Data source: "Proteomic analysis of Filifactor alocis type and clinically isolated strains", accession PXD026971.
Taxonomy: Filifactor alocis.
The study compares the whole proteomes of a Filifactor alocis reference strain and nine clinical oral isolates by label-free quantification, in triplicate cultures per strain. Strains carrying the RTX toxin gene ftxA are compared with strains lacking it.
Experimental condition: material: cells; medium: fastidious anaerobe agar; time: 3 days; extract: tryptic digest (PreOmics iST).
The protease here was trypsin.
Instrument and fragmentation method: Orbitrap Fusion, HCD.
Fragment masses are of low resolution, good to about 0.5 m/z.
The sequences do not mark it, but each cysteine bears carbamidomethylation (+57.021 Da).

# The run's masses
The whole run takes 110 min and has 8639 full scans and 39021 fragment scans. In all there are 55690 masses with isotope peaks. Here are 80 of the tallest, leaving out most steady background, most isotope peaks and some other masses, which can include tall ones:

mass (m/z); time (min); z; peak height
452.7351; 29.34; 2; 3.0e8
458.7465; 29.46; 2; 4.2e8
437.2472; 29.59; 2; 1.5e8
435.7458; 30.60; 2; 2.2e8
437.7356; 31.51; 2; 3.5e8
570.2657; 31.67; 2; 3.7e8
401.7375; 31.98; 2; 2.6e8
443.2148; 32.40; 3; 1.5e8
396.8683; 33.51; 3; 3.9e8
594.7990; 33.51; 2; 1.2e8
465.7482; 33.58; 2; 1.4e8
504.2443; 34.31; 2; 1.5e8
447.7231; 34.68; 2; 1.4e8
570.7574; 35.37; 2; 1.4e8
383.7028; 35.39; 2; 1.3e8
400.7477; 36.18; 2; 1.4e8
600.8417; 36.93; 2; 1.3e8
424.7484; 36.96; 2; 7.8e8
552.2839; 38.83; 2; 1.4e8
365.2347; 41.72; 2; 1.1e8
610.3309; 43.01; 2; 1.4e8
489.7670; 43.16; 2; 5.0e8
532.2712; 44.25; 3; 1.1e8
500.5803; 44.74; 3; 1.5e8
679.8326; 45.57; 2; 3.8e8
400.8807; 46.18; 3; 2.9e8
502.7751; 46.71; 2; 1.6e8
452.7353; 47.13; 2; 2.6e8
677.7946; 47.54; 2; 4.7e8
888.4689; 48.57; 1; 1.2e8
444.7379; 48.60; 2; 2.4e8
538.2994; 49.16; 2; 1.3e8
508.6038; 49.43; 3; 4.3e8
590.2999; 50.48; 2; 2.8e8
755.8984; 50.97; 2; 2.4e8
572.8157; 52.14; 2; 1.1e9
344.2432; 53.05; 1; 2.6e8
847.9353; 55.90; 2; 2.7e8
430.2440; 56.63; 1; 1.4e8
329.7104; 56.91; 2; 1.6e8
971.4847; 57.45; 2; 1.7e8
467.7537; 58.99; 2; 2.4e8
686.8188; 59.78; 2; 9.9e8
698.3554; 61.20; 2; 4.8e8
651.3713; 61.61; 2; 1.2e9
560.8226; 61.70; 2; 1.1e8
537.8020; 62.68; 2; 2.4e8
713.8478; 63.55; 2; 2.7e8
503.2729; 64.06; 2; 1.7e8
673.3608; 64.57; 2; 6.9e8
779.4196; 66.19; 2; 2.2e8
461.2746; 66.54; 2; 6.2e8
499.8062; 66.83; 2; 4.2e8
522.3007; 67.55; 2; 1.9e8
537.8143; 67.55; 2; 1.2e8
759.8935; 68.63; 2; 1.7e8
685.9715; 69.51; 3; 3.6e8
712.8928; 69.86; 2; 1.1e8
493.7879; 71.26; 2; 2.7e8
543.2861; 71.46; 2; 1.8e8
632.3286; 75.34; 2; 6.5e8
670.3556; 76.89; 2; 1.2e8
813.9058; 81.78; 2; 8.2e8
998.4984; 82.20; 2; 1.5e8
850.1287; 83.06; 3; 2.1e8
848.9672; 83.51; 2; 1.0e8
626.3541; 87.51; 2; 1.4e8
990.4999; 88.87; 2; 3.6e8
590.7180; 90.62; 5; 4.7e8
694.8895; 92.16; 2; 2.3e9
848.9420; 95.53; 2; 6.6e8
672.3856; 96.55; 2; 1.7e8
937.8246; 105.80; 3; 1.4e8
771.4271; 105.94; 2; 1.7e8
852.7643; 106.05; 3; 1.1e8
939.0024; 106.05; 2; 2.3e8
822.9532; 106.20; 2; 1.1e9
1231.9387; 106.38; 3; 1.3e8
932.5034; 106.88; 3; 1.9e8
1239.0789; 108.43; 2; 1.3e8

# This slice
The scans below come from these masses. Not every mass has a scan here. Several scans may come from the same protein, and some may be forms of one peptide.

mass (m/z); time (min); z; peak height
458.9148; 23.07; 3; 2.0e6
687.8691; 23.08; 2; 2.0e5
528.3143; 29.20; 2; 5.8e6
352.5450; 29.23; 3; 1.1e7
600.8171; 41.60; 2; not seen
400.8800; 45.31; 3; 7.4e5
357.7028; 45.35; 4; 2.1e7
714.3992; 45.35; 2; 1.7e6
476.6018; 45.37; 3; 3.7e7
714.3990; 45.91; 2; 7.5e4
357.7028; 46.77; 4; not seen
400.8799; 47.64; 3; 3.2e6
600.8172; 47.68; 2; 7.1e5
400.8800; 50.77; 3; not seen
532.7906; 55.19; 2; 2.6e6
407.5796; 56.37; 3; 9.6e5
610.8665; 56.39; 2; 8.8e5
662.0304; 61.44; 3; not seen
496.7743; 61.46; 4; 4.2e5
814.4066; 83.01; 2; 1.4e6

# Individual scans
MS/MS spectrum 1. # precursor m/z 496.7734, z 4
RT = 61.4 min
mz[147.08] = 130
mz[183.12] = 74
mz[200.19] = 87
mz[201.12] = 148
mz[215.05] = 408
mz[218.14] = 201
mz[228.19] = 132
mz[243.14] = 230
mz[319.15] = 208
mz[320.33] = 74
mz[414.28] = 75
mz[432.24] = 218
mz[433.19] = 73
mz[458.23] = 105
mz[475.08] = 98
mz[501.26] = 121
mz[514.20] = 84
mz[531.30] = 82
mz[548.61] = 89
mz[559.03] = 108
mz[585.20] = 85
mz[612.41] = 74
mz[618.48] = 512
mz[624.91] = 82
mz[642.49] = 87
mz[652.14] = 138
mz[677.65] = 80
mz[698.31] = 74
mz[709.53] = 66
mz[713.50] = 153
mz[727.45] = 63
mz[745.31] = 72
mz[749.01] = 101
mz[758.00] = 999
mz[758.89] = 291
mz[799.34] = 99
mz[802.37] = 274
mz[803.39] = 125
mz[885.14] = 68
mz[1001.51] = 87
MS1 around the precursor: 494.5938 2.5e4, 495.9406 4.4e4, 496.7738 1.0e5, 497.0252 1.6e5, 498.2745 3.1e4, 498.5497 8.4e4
Shortlist:
#1 LEVKPDWDAKGDVVLTAK - confident
Protein: Copper amine oxidase domain protein (HMPREF0389_01225, D6GSY8)
Interpreted peaks: 147.08 y1; 218.14 y2; 319.15 y3; 432.24 y4; 531.30 y5; 745.31 y7; 802.37 y8; 1001.51 y10; 501.26 y10++; 559.03 y11++; 652.14 y12++; 709.53 y13++; 758.00 y14++; 548.61 y15+++; 243.14 b2; 677.65 b12++; 200.19 y2-H2O; 201.12 y2-NH3; 414.28 y4-H2O; 514.20 y5-NH3; 612.41 y6-H2O; 749.01 y14-H2O++; 618.48 y17-H2O+++; 215.05 a2; 433.19 y4 iso1; 803.39 y8 iso1

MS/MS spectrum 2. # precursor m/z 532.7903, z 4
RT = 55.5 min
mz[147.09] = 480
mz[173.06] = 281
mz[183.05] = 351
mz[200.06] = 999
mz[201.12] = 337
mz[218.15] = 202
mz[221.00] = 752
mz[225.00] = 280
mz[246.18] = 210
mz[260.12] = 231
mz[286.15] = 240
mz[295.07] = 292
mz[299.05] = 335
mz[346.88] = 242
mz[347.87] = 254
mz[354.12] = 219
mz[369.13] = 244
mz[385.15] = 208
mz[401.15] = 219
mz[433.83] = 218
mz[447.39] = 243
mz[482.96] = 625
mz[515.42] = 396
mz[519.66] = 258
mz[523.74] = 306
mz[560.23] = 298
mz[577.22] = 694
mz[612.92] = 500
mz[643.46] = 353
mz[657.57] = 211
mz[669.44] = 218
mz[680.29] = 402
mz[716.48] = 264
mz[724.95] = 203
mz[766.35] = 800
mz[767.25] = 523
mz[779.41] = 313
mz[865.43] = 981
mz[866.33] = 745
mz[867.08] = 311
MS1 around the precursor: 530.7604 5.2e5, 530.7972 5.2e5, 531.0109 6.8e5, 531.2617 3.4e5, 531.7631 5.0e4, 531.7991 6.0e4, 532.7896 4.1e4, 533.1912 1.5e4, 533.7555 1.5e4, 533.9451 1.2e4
Shortlist:
#1 VTPVAQMKVEEKEVLGGDAK - leaning
Protein: Copper amine oxidase domain protein (HMPREF0389_01225, D6GSY8), if the peptide is right
Interpreted peaks: 147.09 y1; 218.15 y2; 447.39 y5; 560.23 y6; 643.46 y18+++; 200.06 y2-H2O; 183.05 b2-H2O; 173.06 a2; 369.13 a4; 523.74 y10++ or b14+++

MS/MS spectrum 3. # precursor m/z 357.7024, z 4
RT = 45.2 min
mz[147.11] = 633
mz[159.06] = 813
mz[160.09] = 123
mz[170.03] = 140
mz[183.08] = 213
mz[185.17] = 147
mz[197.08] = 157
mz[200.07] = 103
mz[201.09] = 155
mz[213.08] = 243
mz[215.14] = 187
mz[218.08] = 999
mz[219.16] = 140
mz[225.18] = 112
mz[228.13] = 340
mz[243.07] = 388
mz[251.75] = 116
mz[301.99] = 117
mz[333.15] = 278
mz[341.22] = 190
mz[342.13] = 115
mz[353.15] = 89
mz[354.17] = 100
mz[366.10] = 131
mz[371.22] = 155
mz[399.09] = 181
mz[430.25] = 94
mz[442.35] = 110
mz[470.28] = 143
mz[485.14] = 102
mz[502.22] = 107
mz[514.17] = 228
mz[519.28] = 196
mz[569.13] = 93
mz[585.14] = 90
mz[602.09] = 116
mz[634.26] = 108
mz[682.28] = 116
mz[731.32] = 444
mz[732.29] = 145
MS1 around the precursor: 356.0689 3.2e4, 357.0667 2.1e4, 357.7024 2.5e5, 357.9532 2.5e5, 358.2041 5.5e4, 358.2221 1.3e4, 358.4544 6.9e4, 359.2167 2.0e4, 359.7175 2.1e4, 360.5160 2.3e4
Shortlist:
#1 VKLEVKPDWDAK - confident
Protein: Copper amine oxidase domain protein (HMPREF0389_01225, D6GSY8)
Interpreted peaks: 147.11 y1; 218.08 y2; 333.15 y3; 519.28 y4; 634.26 y5; 731.32 y6; 430.25 y7++; 228.13 b2; 341.22 b3; 470.28 b4; 201.09 y2-NH3; 502.22 y4-NH3; 200.07 y2-H2O or a2; 366.10 y6++ or b9+++; 159.06 immonium W; 732.29 y6 iso1

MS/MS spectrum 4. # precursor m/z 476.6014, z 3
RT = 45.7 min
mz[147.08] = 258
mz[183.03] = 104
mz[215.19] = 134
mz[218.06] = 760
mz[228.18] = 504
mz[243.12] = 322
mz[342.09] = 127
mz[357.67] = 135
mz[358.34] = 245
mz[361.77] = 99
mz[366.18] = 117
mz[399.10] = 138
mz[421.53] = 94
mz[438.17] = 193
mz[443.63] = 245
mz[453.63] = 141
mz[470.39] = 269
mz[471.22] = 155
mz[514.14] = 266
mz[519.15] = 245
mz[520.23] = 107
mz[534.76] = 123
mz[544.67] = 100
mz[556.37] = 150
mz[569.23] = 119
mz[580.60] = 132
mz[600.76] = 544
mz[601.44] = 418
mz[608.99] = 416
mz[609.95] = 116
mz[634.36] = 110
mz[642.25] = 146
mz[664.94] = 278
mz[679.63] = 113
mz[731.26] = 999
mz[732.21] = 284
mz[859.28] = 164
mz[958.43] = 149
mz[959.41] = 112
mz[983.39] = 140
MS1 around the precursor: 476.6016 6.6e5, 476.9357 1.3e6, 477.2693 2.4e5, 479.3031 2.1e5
The same neutral mass as scan 3, in a different charge state and at about the same time. Recurring here: scan 3's b2, y1, y2, y4, y5 and y6.
Shortlist:
#1 VKLEVKPDWDAK - confident
Protein: Copper amine oxidase domain protein (HMPREF0389_01225, D6GSY8)
Interpreted peaks: 147.08 y1; 218.06 y2; 519.15 y4; 634.36 y5; 731.26 y6; 366.18 y6++; 859.28 y7; 958.43 y8; 544.67 y9++; 600.76 y10++; 664.94 y11++; 443.63 y11+++; 228.18 b2; 569.23 b5; 520.23 y4 iso1; 732.21 y6 iso1; 959.41 y8 iso1

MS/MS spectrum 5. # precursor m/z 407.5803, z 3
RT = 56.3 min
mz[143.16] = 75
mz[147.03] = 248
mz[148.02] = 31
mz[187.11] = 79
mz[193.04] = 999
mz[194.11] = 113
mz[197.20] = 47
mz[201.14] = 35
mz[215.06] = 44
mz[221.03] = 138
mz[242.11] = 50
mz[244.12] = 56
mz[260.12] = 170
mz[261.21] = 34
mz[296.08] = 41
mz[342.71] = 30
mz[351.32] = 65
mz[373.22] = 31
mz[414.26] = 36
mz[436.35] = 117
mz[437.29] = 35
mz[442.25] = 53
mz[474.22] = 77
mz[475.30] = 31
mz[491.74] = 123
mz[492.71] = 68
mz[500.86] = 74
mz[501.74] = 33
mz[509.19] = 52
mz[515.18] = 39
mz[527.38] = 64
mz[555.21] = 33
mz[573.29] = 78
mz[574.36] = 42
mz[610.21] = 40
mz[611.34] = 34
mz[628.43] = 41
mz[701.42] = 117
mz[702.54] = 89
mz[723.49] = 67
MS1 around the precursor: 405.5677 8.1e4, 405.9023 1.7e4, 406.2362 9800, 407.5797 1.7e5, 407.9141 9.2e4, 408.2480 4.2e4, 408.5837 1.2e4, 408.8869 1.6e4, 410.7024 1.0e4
Shortlist:
#1 GYEGLKVTILK - confident
Protein: Copper amine oxidase domain protein (HMPREF0389_01225, D6GSY8)
Interpreted peaks: 147.03 y1; 260.12 y2; 373.22 y3; 187.11 y3++; 474.22 y4; 573.29 y5; 701.42 y6; 351.32 y6++; 436.35 y8++; 500.86 y9++; 221.03 b2; 242.11 y2-H2O; 491.74 y9-H2O++; 193.04 a2; 475.30 y4 iso1

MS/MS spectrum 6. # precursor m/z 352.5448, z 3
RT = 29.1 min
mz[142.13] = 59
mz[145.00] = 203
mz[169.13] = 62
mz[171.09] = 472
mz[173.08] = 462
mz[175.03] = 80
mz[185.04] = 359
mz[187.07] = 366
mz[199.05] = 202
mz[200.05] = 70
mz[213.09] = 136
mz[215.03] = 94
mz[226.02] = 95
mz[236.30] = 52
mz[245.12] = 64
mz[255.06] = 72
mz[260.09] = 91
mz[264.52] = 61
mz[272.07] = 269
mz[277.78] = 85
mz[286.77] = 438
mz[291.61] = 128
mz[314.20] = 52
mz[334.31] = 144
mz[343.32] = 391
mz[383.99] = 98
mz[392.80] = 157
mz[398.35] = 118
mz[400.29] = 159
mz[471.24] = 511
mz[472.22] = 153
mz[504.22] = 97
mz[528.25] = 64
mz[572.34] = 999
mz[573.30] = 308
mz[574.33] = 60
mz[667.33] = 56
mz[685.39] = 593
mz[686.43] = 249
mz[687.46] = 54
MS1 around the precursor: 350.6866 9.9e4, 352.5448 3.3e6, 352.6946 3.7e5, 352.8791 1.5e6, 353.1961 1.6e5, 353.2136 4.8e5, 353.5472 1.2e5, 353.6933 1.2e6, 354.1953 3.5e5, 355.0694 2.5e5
Shortlist:
#1 GDVVLTAKPR - confident
Protein: Copper amine oxidase domain protein (HMPREF0389_01225, D6GSY8)
Interpreted peaks: 175.03 y1; 400.29 y3; 471.24 y4; 236.30 y4++; 572.34 y5; 286.77 y5++; 685.39 y6; 343.32 y6++; 173.08 b2; 277.78 y5-H2O++; 667.33 y6-H2O; 334.31 y6-H2O++; 145.00 a2; 272.07 b3 or y2; 392.80 b8++ or y7++; 472.22 y4 iso1; 573.30 y5 iso1; 686.43 y6 iso1

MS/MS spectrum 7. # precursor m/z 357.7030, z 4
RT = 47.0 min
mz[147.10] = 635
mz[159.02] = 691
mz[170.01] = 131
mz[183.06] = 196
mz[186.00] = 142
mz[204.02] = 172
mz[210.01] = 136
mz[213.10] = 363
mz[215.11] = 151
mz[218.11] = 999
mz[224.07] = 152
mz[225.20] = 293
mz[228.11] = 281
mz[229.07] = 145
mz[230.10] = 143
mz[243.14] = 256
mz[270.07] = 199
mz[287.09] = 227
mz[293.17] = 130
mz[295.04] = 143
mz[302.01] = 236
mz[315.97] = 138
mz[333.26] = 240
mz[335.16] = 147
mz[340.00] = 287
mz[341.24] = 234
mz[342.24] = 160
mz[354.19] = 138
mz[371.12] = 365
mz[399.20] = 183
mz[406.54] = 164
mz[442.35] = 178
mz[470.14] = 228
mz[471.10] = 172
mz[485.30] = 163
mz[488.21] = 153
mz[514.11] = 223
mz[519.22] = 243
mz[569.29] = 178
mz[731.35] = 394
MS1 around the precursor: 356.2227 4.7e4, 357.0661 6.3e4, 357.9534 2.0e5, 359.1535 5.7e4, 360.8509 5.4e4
The same neutral mass as scan 4, in a different charge state. Shared peaks include that scan's b2, b5, y1, y2, y4 and y6.
Shortlist:
#1 VKLEVKPDWDAK - confident
Protein: Copper amine oxidase domain protein (HMPREF0389_01225, D6GSY8)
Interpreted peaks: 147.10 y1; 218.11 y2; 333.26 y3; 519.22 y4; 731.35 y6; 228.11 b2; 569.29 b5; 159.02 immonium W

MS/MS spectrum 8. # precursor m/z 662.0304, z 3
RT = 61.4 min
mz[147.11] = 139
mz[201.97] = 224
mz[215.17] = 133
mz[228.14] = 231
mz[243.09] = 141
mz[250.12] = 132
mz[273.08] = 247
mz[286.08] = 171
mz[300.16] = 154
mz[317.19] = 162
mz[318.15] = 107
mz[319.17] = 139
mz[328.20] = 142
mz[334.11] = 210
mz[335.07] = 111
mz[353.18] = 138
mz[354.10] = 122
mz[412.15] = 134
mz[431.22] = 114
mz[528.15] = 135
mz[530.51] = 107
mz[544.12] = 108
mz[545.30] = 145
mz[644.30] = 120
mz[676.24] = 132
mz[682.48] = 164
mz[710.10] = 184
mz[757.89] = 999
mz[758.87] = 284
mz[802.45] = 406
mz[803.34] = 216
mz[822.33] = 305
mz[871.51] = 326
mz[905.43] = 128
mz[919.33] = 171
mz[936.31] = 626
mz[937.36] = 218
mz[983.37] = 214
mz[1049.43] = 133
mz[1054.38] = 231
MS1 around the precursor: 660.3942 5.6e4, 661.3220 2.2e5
Same neutral mass as scan 1, in a different charge state and at about the same time. Shared peaks include that scan's b2, y1, y3, y8 and y14++.
Shortlist:
#1 LEVKPDWDAKGDVVLTAK - confident
Protein: Copper amine oxidase domain protein (HMPREF0389_01225, D6GSY8)
Interpreted peaks: 147.11 y1; 319.17 y3; 802.45 y8; 757.89 y14++; 822.33 y15++; 871.51 y16++; 936.31 y17++; 243.09 b2; 682.48 b6; 983.37 b8; 1054.38 b9; 528.15 b9++; 919.33 b17++; 215.17 a2; 803.34 y8 iso1

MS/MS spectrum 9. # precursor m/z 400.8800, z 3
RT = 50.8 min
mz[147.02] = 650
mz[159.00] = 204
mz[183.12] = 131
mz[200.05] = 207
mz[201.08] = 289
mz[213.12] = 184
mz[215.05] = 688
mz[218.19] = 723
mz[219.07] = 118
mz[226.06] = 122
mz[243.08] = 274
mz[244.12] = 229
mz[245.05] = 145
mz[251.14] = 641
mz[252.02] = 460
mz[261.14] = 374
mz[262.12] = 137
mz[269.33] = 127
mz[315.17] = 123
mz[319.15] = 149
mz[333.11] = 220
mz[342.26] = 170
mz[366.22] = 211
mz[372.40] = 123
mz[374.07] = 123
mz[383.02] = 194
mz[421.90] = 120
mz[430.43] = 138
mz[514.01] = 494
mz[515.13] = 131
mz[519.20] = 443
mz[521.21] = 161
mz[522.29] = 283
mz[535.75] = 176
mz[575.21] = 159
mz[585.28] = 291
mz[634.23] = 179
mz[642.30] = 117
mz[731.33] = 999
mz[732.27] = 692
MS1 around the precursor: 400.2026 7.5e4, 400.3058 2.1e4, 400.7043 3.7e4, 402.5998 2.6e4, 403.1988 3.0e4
Relative to scan 3, this peptide measures about 227.16 Da lighter. Recurring here: scan 3's y1, y2, y3, y4, y5, y6 and y7++. Shifted by that mass: scan 3's b4 to 243.08 (b2 here).
Shortlist:
#1 LEVKPDWDAK - confident
Protein: Copper amine oxidase domain protein (HMPREF0389_01225, D6GSY8)
Interpreted peaks: 147.02 y1; 218.19 y2; 333.11 y3; 519.20 y4; 634.23 y5; 731.33 y6; 366.22 y6++; 430.43 y7++; 243.08 b2; 200.05 y2-H2O; 201.08 y2-NH3; 215.05 a2; 159.00 immonium W

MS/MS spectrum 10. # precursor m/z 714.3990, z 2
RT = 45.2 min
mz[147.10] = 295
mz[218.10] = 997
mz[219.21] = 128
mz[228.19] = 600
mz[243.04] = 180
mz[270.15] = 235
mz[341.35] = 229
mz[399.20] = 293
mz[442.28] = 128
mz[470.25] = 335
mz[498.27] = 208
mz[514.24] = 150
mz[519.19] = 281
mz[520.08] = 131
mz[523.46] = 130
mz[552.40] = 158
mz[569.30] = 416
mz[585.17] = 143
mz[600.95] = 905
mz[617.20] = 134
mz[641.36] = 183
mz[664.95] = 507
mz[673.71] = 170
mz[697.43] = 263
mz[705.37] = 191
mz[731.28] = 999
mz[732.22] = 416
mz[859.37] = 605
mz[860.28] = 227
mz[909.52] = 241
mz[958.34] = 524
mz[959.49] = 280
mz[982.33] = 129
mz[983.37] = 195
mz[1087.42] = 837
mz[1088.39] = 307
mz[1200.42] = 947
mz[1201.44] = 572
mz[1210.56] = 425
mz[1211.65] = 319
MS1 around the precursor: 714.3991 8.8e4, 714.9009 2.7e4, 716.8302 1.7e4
Same neutral mass as scan 7, in a different charge state, but 2 min earlier. Shared peaks include scan 7's b2, b5, y1, y2, y4 and y6.
Shortlist:
#1 VKLEVKPDWDAK - confident
Protein: Copper amine oxidase domain protein (HMPREF0389_01225, D6GSY8)
Interpreted peaks: 147.10 y1; 218.10 y2; 519.19 y4; 731.28 y6; 859.37 y7; 958.34 y8; 1087.42 y9; 1200.42 y10; 600.95 y10++; 664.95 y11++; 228.19 b2; 341.35 b3; 470.25 b4; 569.30 b5; 697.43 b6; 909.52 b8; 1210.56 b10; 641.36 b11++; 617.20 y5-NH3; 552.40 b5-NH3; 442.28 a4; 705.37 precursor-H2O++; 520.08 y4 iso1; 732.22 y6 iso1; 860.28 y7 iso1; 959.49 y8 iso1; 1088.39 y9 iso1; 1201.44 y10 iso1; 1211.65 b10 iso1

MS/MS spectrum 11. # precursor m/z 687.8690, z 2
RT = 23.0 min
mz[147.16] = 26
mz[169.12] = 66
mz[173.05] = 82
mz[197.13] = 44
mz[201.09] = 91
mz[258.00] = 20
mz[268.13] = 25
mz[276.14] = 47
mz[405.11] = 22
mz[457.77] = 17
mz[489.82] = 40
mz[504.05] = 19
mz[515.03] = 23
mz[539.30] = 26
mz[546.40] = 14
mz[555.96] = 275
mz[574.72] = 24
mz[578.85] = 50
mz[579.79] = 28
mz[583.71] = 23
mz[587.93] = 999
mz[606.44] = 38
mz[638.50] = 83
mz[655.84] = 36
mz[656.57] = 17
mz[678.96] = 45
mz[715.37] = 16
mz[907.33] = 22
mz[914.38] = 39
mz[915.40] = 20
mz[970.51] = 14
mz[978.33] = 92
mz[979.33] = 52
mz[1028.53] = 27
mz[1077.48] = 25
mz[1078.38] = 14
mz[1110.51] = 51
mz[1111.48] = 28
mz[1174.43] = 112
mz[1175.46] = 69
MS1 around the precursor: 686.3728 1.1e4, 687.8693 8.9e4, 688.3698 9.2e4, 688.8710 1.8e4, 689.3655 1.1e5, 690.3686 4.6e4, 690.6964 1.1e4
Shortlist:
#1 VTPVAQM[+15.9949]KVEEK - confident
Protein: Copper amine oxidase domain protein (HMPREF0389_01225, D6GSY8)
Interpreted peaks: 147.16 y1; 276.14 y2; 405.11 y3; 907.33 y7; 978.33 y8; 489.82 y8++; 1077.48 y9; 539.30 y9++; 1174.43 y10; 587.93 y10++; 638.50 y11++; 201.09 b2; 970.51 b9; 578.85 y10-H2O++; 173.05 a2; 678.96 precursor-H2O++; 979.33 y8 iso1; 1078.38 y9 iso1; 1175.46 y10 iso1

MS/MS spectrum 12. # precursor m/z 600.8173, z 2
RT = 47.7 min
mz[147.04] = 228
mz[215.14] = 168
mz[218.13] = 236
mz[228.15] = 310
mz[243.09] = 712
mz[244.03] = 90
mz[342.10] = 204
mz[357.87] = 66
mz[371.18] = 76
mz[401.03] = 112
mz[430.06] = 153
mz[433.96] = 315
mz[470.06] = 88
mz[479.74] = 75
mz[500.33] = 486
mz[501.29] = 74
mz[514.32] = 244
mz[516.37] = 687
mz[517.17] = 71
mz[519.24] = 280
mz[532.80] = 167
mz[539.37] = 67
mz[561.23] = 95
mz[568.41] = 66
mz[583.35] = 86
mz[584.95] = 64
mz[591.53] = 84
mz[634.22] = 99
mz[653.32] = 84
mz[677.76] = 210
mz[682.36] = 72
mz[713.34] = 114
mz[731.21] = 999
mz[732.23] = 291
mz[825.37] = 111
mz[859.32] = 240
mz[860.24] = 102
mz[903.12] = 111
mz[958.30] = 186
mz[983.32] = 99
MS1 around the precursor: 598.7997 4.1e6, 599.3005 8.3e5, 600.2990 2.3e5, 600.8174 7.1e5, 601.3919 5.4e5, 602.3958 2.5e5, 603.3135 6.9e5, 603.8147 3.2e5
Same neutral mass as scan 9, in a different charge state, but 3 min earlier. Recurring here: that scan's b2, y1, y2, y4, y5, y6 and y7++.
Shortlist:
#1 LEVKPDWDAK - confident
Protein: Copper amine oxidase domain protein (HMPREF0389_01225, D6GSY8)
Interpreted peaks: 147.04 y1; 218.13 y2; 519.24 y4; 634.22 y5; 731.21 y6; 859.32 y7; 430.06 y7++; 958.30 y8; 479.74 y8++; 243.09 b2; 342.10 b3; 682.36 b6; 983.32 b8; 713.34 y6-H2O; 215.14 a2; 539.37 a5; 732.23 y6 iso1; 860.24 y7 iso1

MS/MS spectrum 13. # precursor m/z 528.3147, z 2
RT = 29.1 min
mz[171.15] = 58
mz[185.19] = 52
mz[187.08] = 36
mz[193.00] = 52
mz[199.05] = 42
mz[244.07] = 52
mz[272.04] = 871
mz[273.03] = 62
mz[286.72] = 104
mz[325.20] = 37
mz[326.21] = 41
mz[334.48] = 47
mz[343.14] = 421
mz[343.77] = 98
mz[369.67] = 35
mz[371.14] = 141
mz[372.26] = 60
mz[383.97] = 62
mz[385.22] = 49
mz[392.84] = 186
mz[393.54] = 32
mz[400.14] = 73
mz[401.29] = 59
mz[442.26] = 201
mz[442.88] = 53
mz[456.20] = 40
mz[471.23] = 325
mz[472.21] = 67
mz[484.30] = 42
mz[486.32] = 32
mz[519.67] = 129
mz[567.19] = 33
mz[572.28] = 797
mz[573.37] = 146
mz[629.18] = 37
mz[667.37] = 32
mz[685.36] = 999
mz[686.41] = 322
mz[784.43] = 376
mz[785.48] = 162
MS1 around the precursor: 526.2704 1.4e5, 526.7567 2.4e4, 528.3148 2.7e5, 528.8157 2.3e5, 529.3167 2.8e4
The same neutral mass as scan 6, at another charge and at about the same time. Recurring here: scan 6's y3, y4, y5, y5++ and y6.
Shortlist:
#1 GDVVLTAKPR - confident
Protein: Copper amine oxidase domain protein (HMPREF0389_01225, D6GSY8)
Interpreted peaks: 400.14 y3; 471.23 y4; 572.28 y5; 286.72 y5++; 685.36 y6; 784.43 y7; 442.26 y8++; 371.14 b4; 484.30 b5; 667.37 y6-H2O; 567.19 b6-H2O; 244.07 a3; 456.20 a5; 272.04 b3 or y2; 343.14 y6++ or a4; 392.84 y7++ or b8++; 472.21 y4 iso1; 573.37 y5 iso1; 686.41 y6 iso1; 785.48 y7 iso1

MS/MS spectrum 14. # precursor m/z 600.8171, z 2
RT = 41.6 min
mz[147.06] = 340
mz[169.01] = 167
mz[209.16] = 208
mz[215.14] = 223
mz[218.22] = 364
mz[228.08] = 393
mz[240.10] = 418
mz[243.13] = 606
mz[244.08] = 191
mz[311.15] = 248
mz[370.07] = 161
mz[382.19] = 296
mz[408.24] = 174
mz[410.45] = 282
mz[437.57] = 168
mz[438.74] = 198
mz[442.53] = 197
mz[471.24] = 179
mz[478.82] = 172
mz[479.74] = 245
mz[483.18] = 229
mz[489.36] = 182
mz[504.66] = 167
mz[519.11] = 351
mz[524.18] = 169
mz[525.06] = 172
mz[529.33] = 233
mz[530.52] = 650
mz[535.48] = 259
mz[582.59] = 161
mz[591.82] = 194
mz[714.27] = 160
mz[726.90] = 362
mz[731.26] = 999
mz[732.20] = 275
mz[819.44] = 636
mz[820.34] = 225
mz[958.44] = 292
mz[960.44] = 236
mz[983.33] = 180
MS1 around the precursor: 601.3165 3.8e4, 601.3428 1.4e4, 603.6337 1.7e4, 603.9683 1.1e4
The same precursor as scan 12, but 6 min earlier. Shared peaks include scan 12's b2, b8, y1, y2, y4, y6, y8 and y8++.
Shortlist:
#1 LEVKPDWDAK - confident
Protein: Copper amine oxidase domain protein (HMPREF0389_01225, D6GSY8)
Interpreted peaks: 147.06 y1; 218.22 y2; 519.11 y4; 731.26 y6; 958.44 y8; 479.74 y8++; 243.13 b2; 983.33 b8; 714.27 y6-NH3; 215.14 a2; 591.82 precursor-H2O++; 732.20 y6 iso1

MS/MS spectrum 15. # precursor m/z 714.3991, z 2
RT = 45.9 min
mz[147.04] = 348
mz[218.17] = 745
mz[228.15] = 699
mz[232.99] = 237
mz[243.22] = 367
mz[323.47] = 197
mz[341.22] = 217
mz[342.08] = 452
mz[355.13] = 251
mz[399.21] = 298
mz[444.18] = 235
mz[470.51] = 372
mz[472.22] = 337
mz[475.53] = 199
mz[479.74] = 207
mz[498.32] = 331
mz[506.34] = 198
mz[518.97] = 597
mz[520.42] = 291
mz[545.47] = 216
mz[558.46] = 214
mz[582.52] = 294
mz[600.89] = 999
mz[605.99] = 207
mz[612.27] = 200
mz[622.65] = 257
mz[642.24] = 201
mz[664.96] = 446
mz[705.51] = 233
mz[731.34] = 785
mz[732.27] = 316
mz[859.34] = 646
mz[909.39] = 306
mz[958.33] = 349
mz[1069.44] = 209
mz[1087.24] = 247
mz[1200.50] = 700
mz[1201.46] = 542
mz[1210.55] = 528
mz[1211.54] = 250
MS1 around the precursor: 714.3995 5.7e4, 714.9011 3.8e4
Same precursor as scan 10. Recurring here: that scan's y4, y6, y7, y8, y9, y10, y10++ and y11++.
Shortlist:
#1 VKLEVKPDWDAK - confident
Protein: Copper amine oxidase domain protein (HMPREF0389_01225, D6GSY8)
Interpreted peaks: 147.04 y1; 218.17 y2; 518.97 y4; 731.34 y6; 859.34 y7; 958.33 y8; 479.74 y8++; 1087.24 y9; 1200.50 y10; 600.89 y10++; 664.96 y11++; 228.15 b2; 341.22 b3; 909.39 b8; 1210.55 b10; 605.99 b10++; 1069.44 y9-H2O; 705.51 precursor-H2O++; 732.27 y6 iso1; 1201.46 y10 iso1; 1211.54 b10 iso1

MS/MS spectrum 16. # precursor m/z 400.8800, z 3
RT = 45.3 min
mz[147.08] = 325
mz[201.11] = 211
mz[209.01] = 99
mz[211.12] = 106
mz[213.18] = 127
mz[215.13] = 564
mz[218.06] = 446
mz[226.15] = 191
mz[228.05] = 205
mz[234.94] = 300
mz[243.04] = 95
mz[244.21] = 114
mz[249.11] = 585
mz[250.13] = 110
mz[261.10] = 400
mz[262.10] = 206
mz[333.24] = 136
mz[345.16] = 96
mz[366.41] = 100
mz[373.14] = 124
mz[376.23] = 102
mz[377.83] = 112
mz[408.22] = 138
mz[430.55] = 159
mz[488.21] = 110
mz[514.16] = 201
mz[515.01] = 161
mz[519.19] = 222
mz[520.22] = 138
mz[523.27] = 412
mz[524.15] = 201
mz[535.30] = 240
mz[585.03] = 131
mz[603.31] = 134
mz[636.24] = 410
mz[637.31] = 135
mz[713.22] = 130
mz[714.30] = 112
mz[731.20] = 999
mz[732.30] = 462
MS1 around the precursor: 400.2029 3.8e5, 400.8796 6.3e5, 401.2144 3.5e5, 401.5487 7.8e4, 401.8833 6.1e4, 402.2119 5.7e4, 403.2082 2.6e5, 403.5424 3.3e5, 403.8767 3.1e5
Same precursor as scan 9, but 5 min earlier. The peaks in common include scan 9's b2, y1, y2, y4, y6 and y6++.
Shortlist:
#1 LEVKPDWDAK - confident
Protein: Copper amine oxidase domain protein (HMPREF0389_01225, D6GSY8)
Interpreted peaks: 147.08 y1; 218.06 y2; 519.19 y4; 731.20 y6; 366.41 y6++; 243.04 b2; 201.11 y2-NH3; 215.13 a2; 732.30 y6 iso1

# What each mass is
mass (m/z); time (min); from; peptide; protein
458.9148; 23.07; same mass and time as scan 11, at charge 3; VTPVAQM[+15.9949]KVEEK; Copper amine oxidase domain protein (D6GSY8)
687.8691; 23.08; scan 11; VTPVAQM[+15.9949]KVEEK; Copper amine oxidase domain protein (D6GSY8)
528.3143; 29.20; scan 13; GDVVLTAKPR; Copper amine oxidase domain protein (D6GSY8)
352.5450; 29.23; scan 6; GDVVLTAKPR; Copper amine oxidase domain protein (D6GSY8)
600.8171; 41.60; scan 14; LEVKPDWDAK; Copper amine oxidase domain protein (D6GSY8)
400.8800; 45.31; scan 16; LEVKPDWDAK; Copper amine oxidase domain protein (D6GSY8)
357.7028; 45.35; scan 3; VKLEVKPDWDAK; Copper amine oxidase domain protein (D6GSY8)
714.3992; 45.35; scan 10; VKLEVKPDWDAK; Copper amine oxidase domain protein (D6GSY8)
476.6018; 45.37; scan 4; VKLEVKPDWDAK; Copper amine oxidase domain protein (D6GSY8)
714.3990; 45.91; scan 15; VKLEVKPDWDAK; Copper amine oxidase domain protein (D6GSY8)
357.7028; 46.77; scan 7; VKLEVKPDWDAK; Copper amine oxidase domain protein (D6GSY8)
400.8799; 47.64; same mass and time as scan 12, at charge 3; LEVKPDWDAK; Copper amine oxidase domain protein (D6GSY8)
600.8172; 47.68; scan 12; LEVKPDWDAK; Copper amine oxidase domain protein (D6GSY8)
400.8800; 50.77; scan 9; LEVKPDWDAK; Copper amine oxidase domain protein (D6GSY8)
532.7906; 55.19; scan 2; VTPVAQMKVEEKEVLGGDAK (uncertain); Copper amine oxidase domain protein (D6GSY8), if the peptide is right
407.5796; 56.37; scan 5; GYEGLKVTILK; Copper amine oxidase domain protein (D6GSY8)
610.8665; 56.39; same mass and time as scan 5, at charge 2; GYEGLKVTILK; Copper amine oxidase domain protein (D6GSY8)
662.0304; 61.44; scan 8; LEVKPDWDAKGDVVLTAK; Copper amine oxidase domain protein (D6GSY8)
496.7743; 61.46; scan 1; LEVKPDWDAKGDVVLTAK; Copper amine oxidase domain protein (D6GSY8)
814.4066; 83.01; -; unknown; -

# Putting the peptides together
- Scans 1, 3, 4, 5, 6, 7, 8, 9, 10, 11, 12, 13, 14, 15 and 16: 6 peptides of Copper amine oxidase domain protein (HMPREF0389_01225, D6GSY8). These scans cover residues 381-425 of its 732 residues. Scan 2 may belong here too.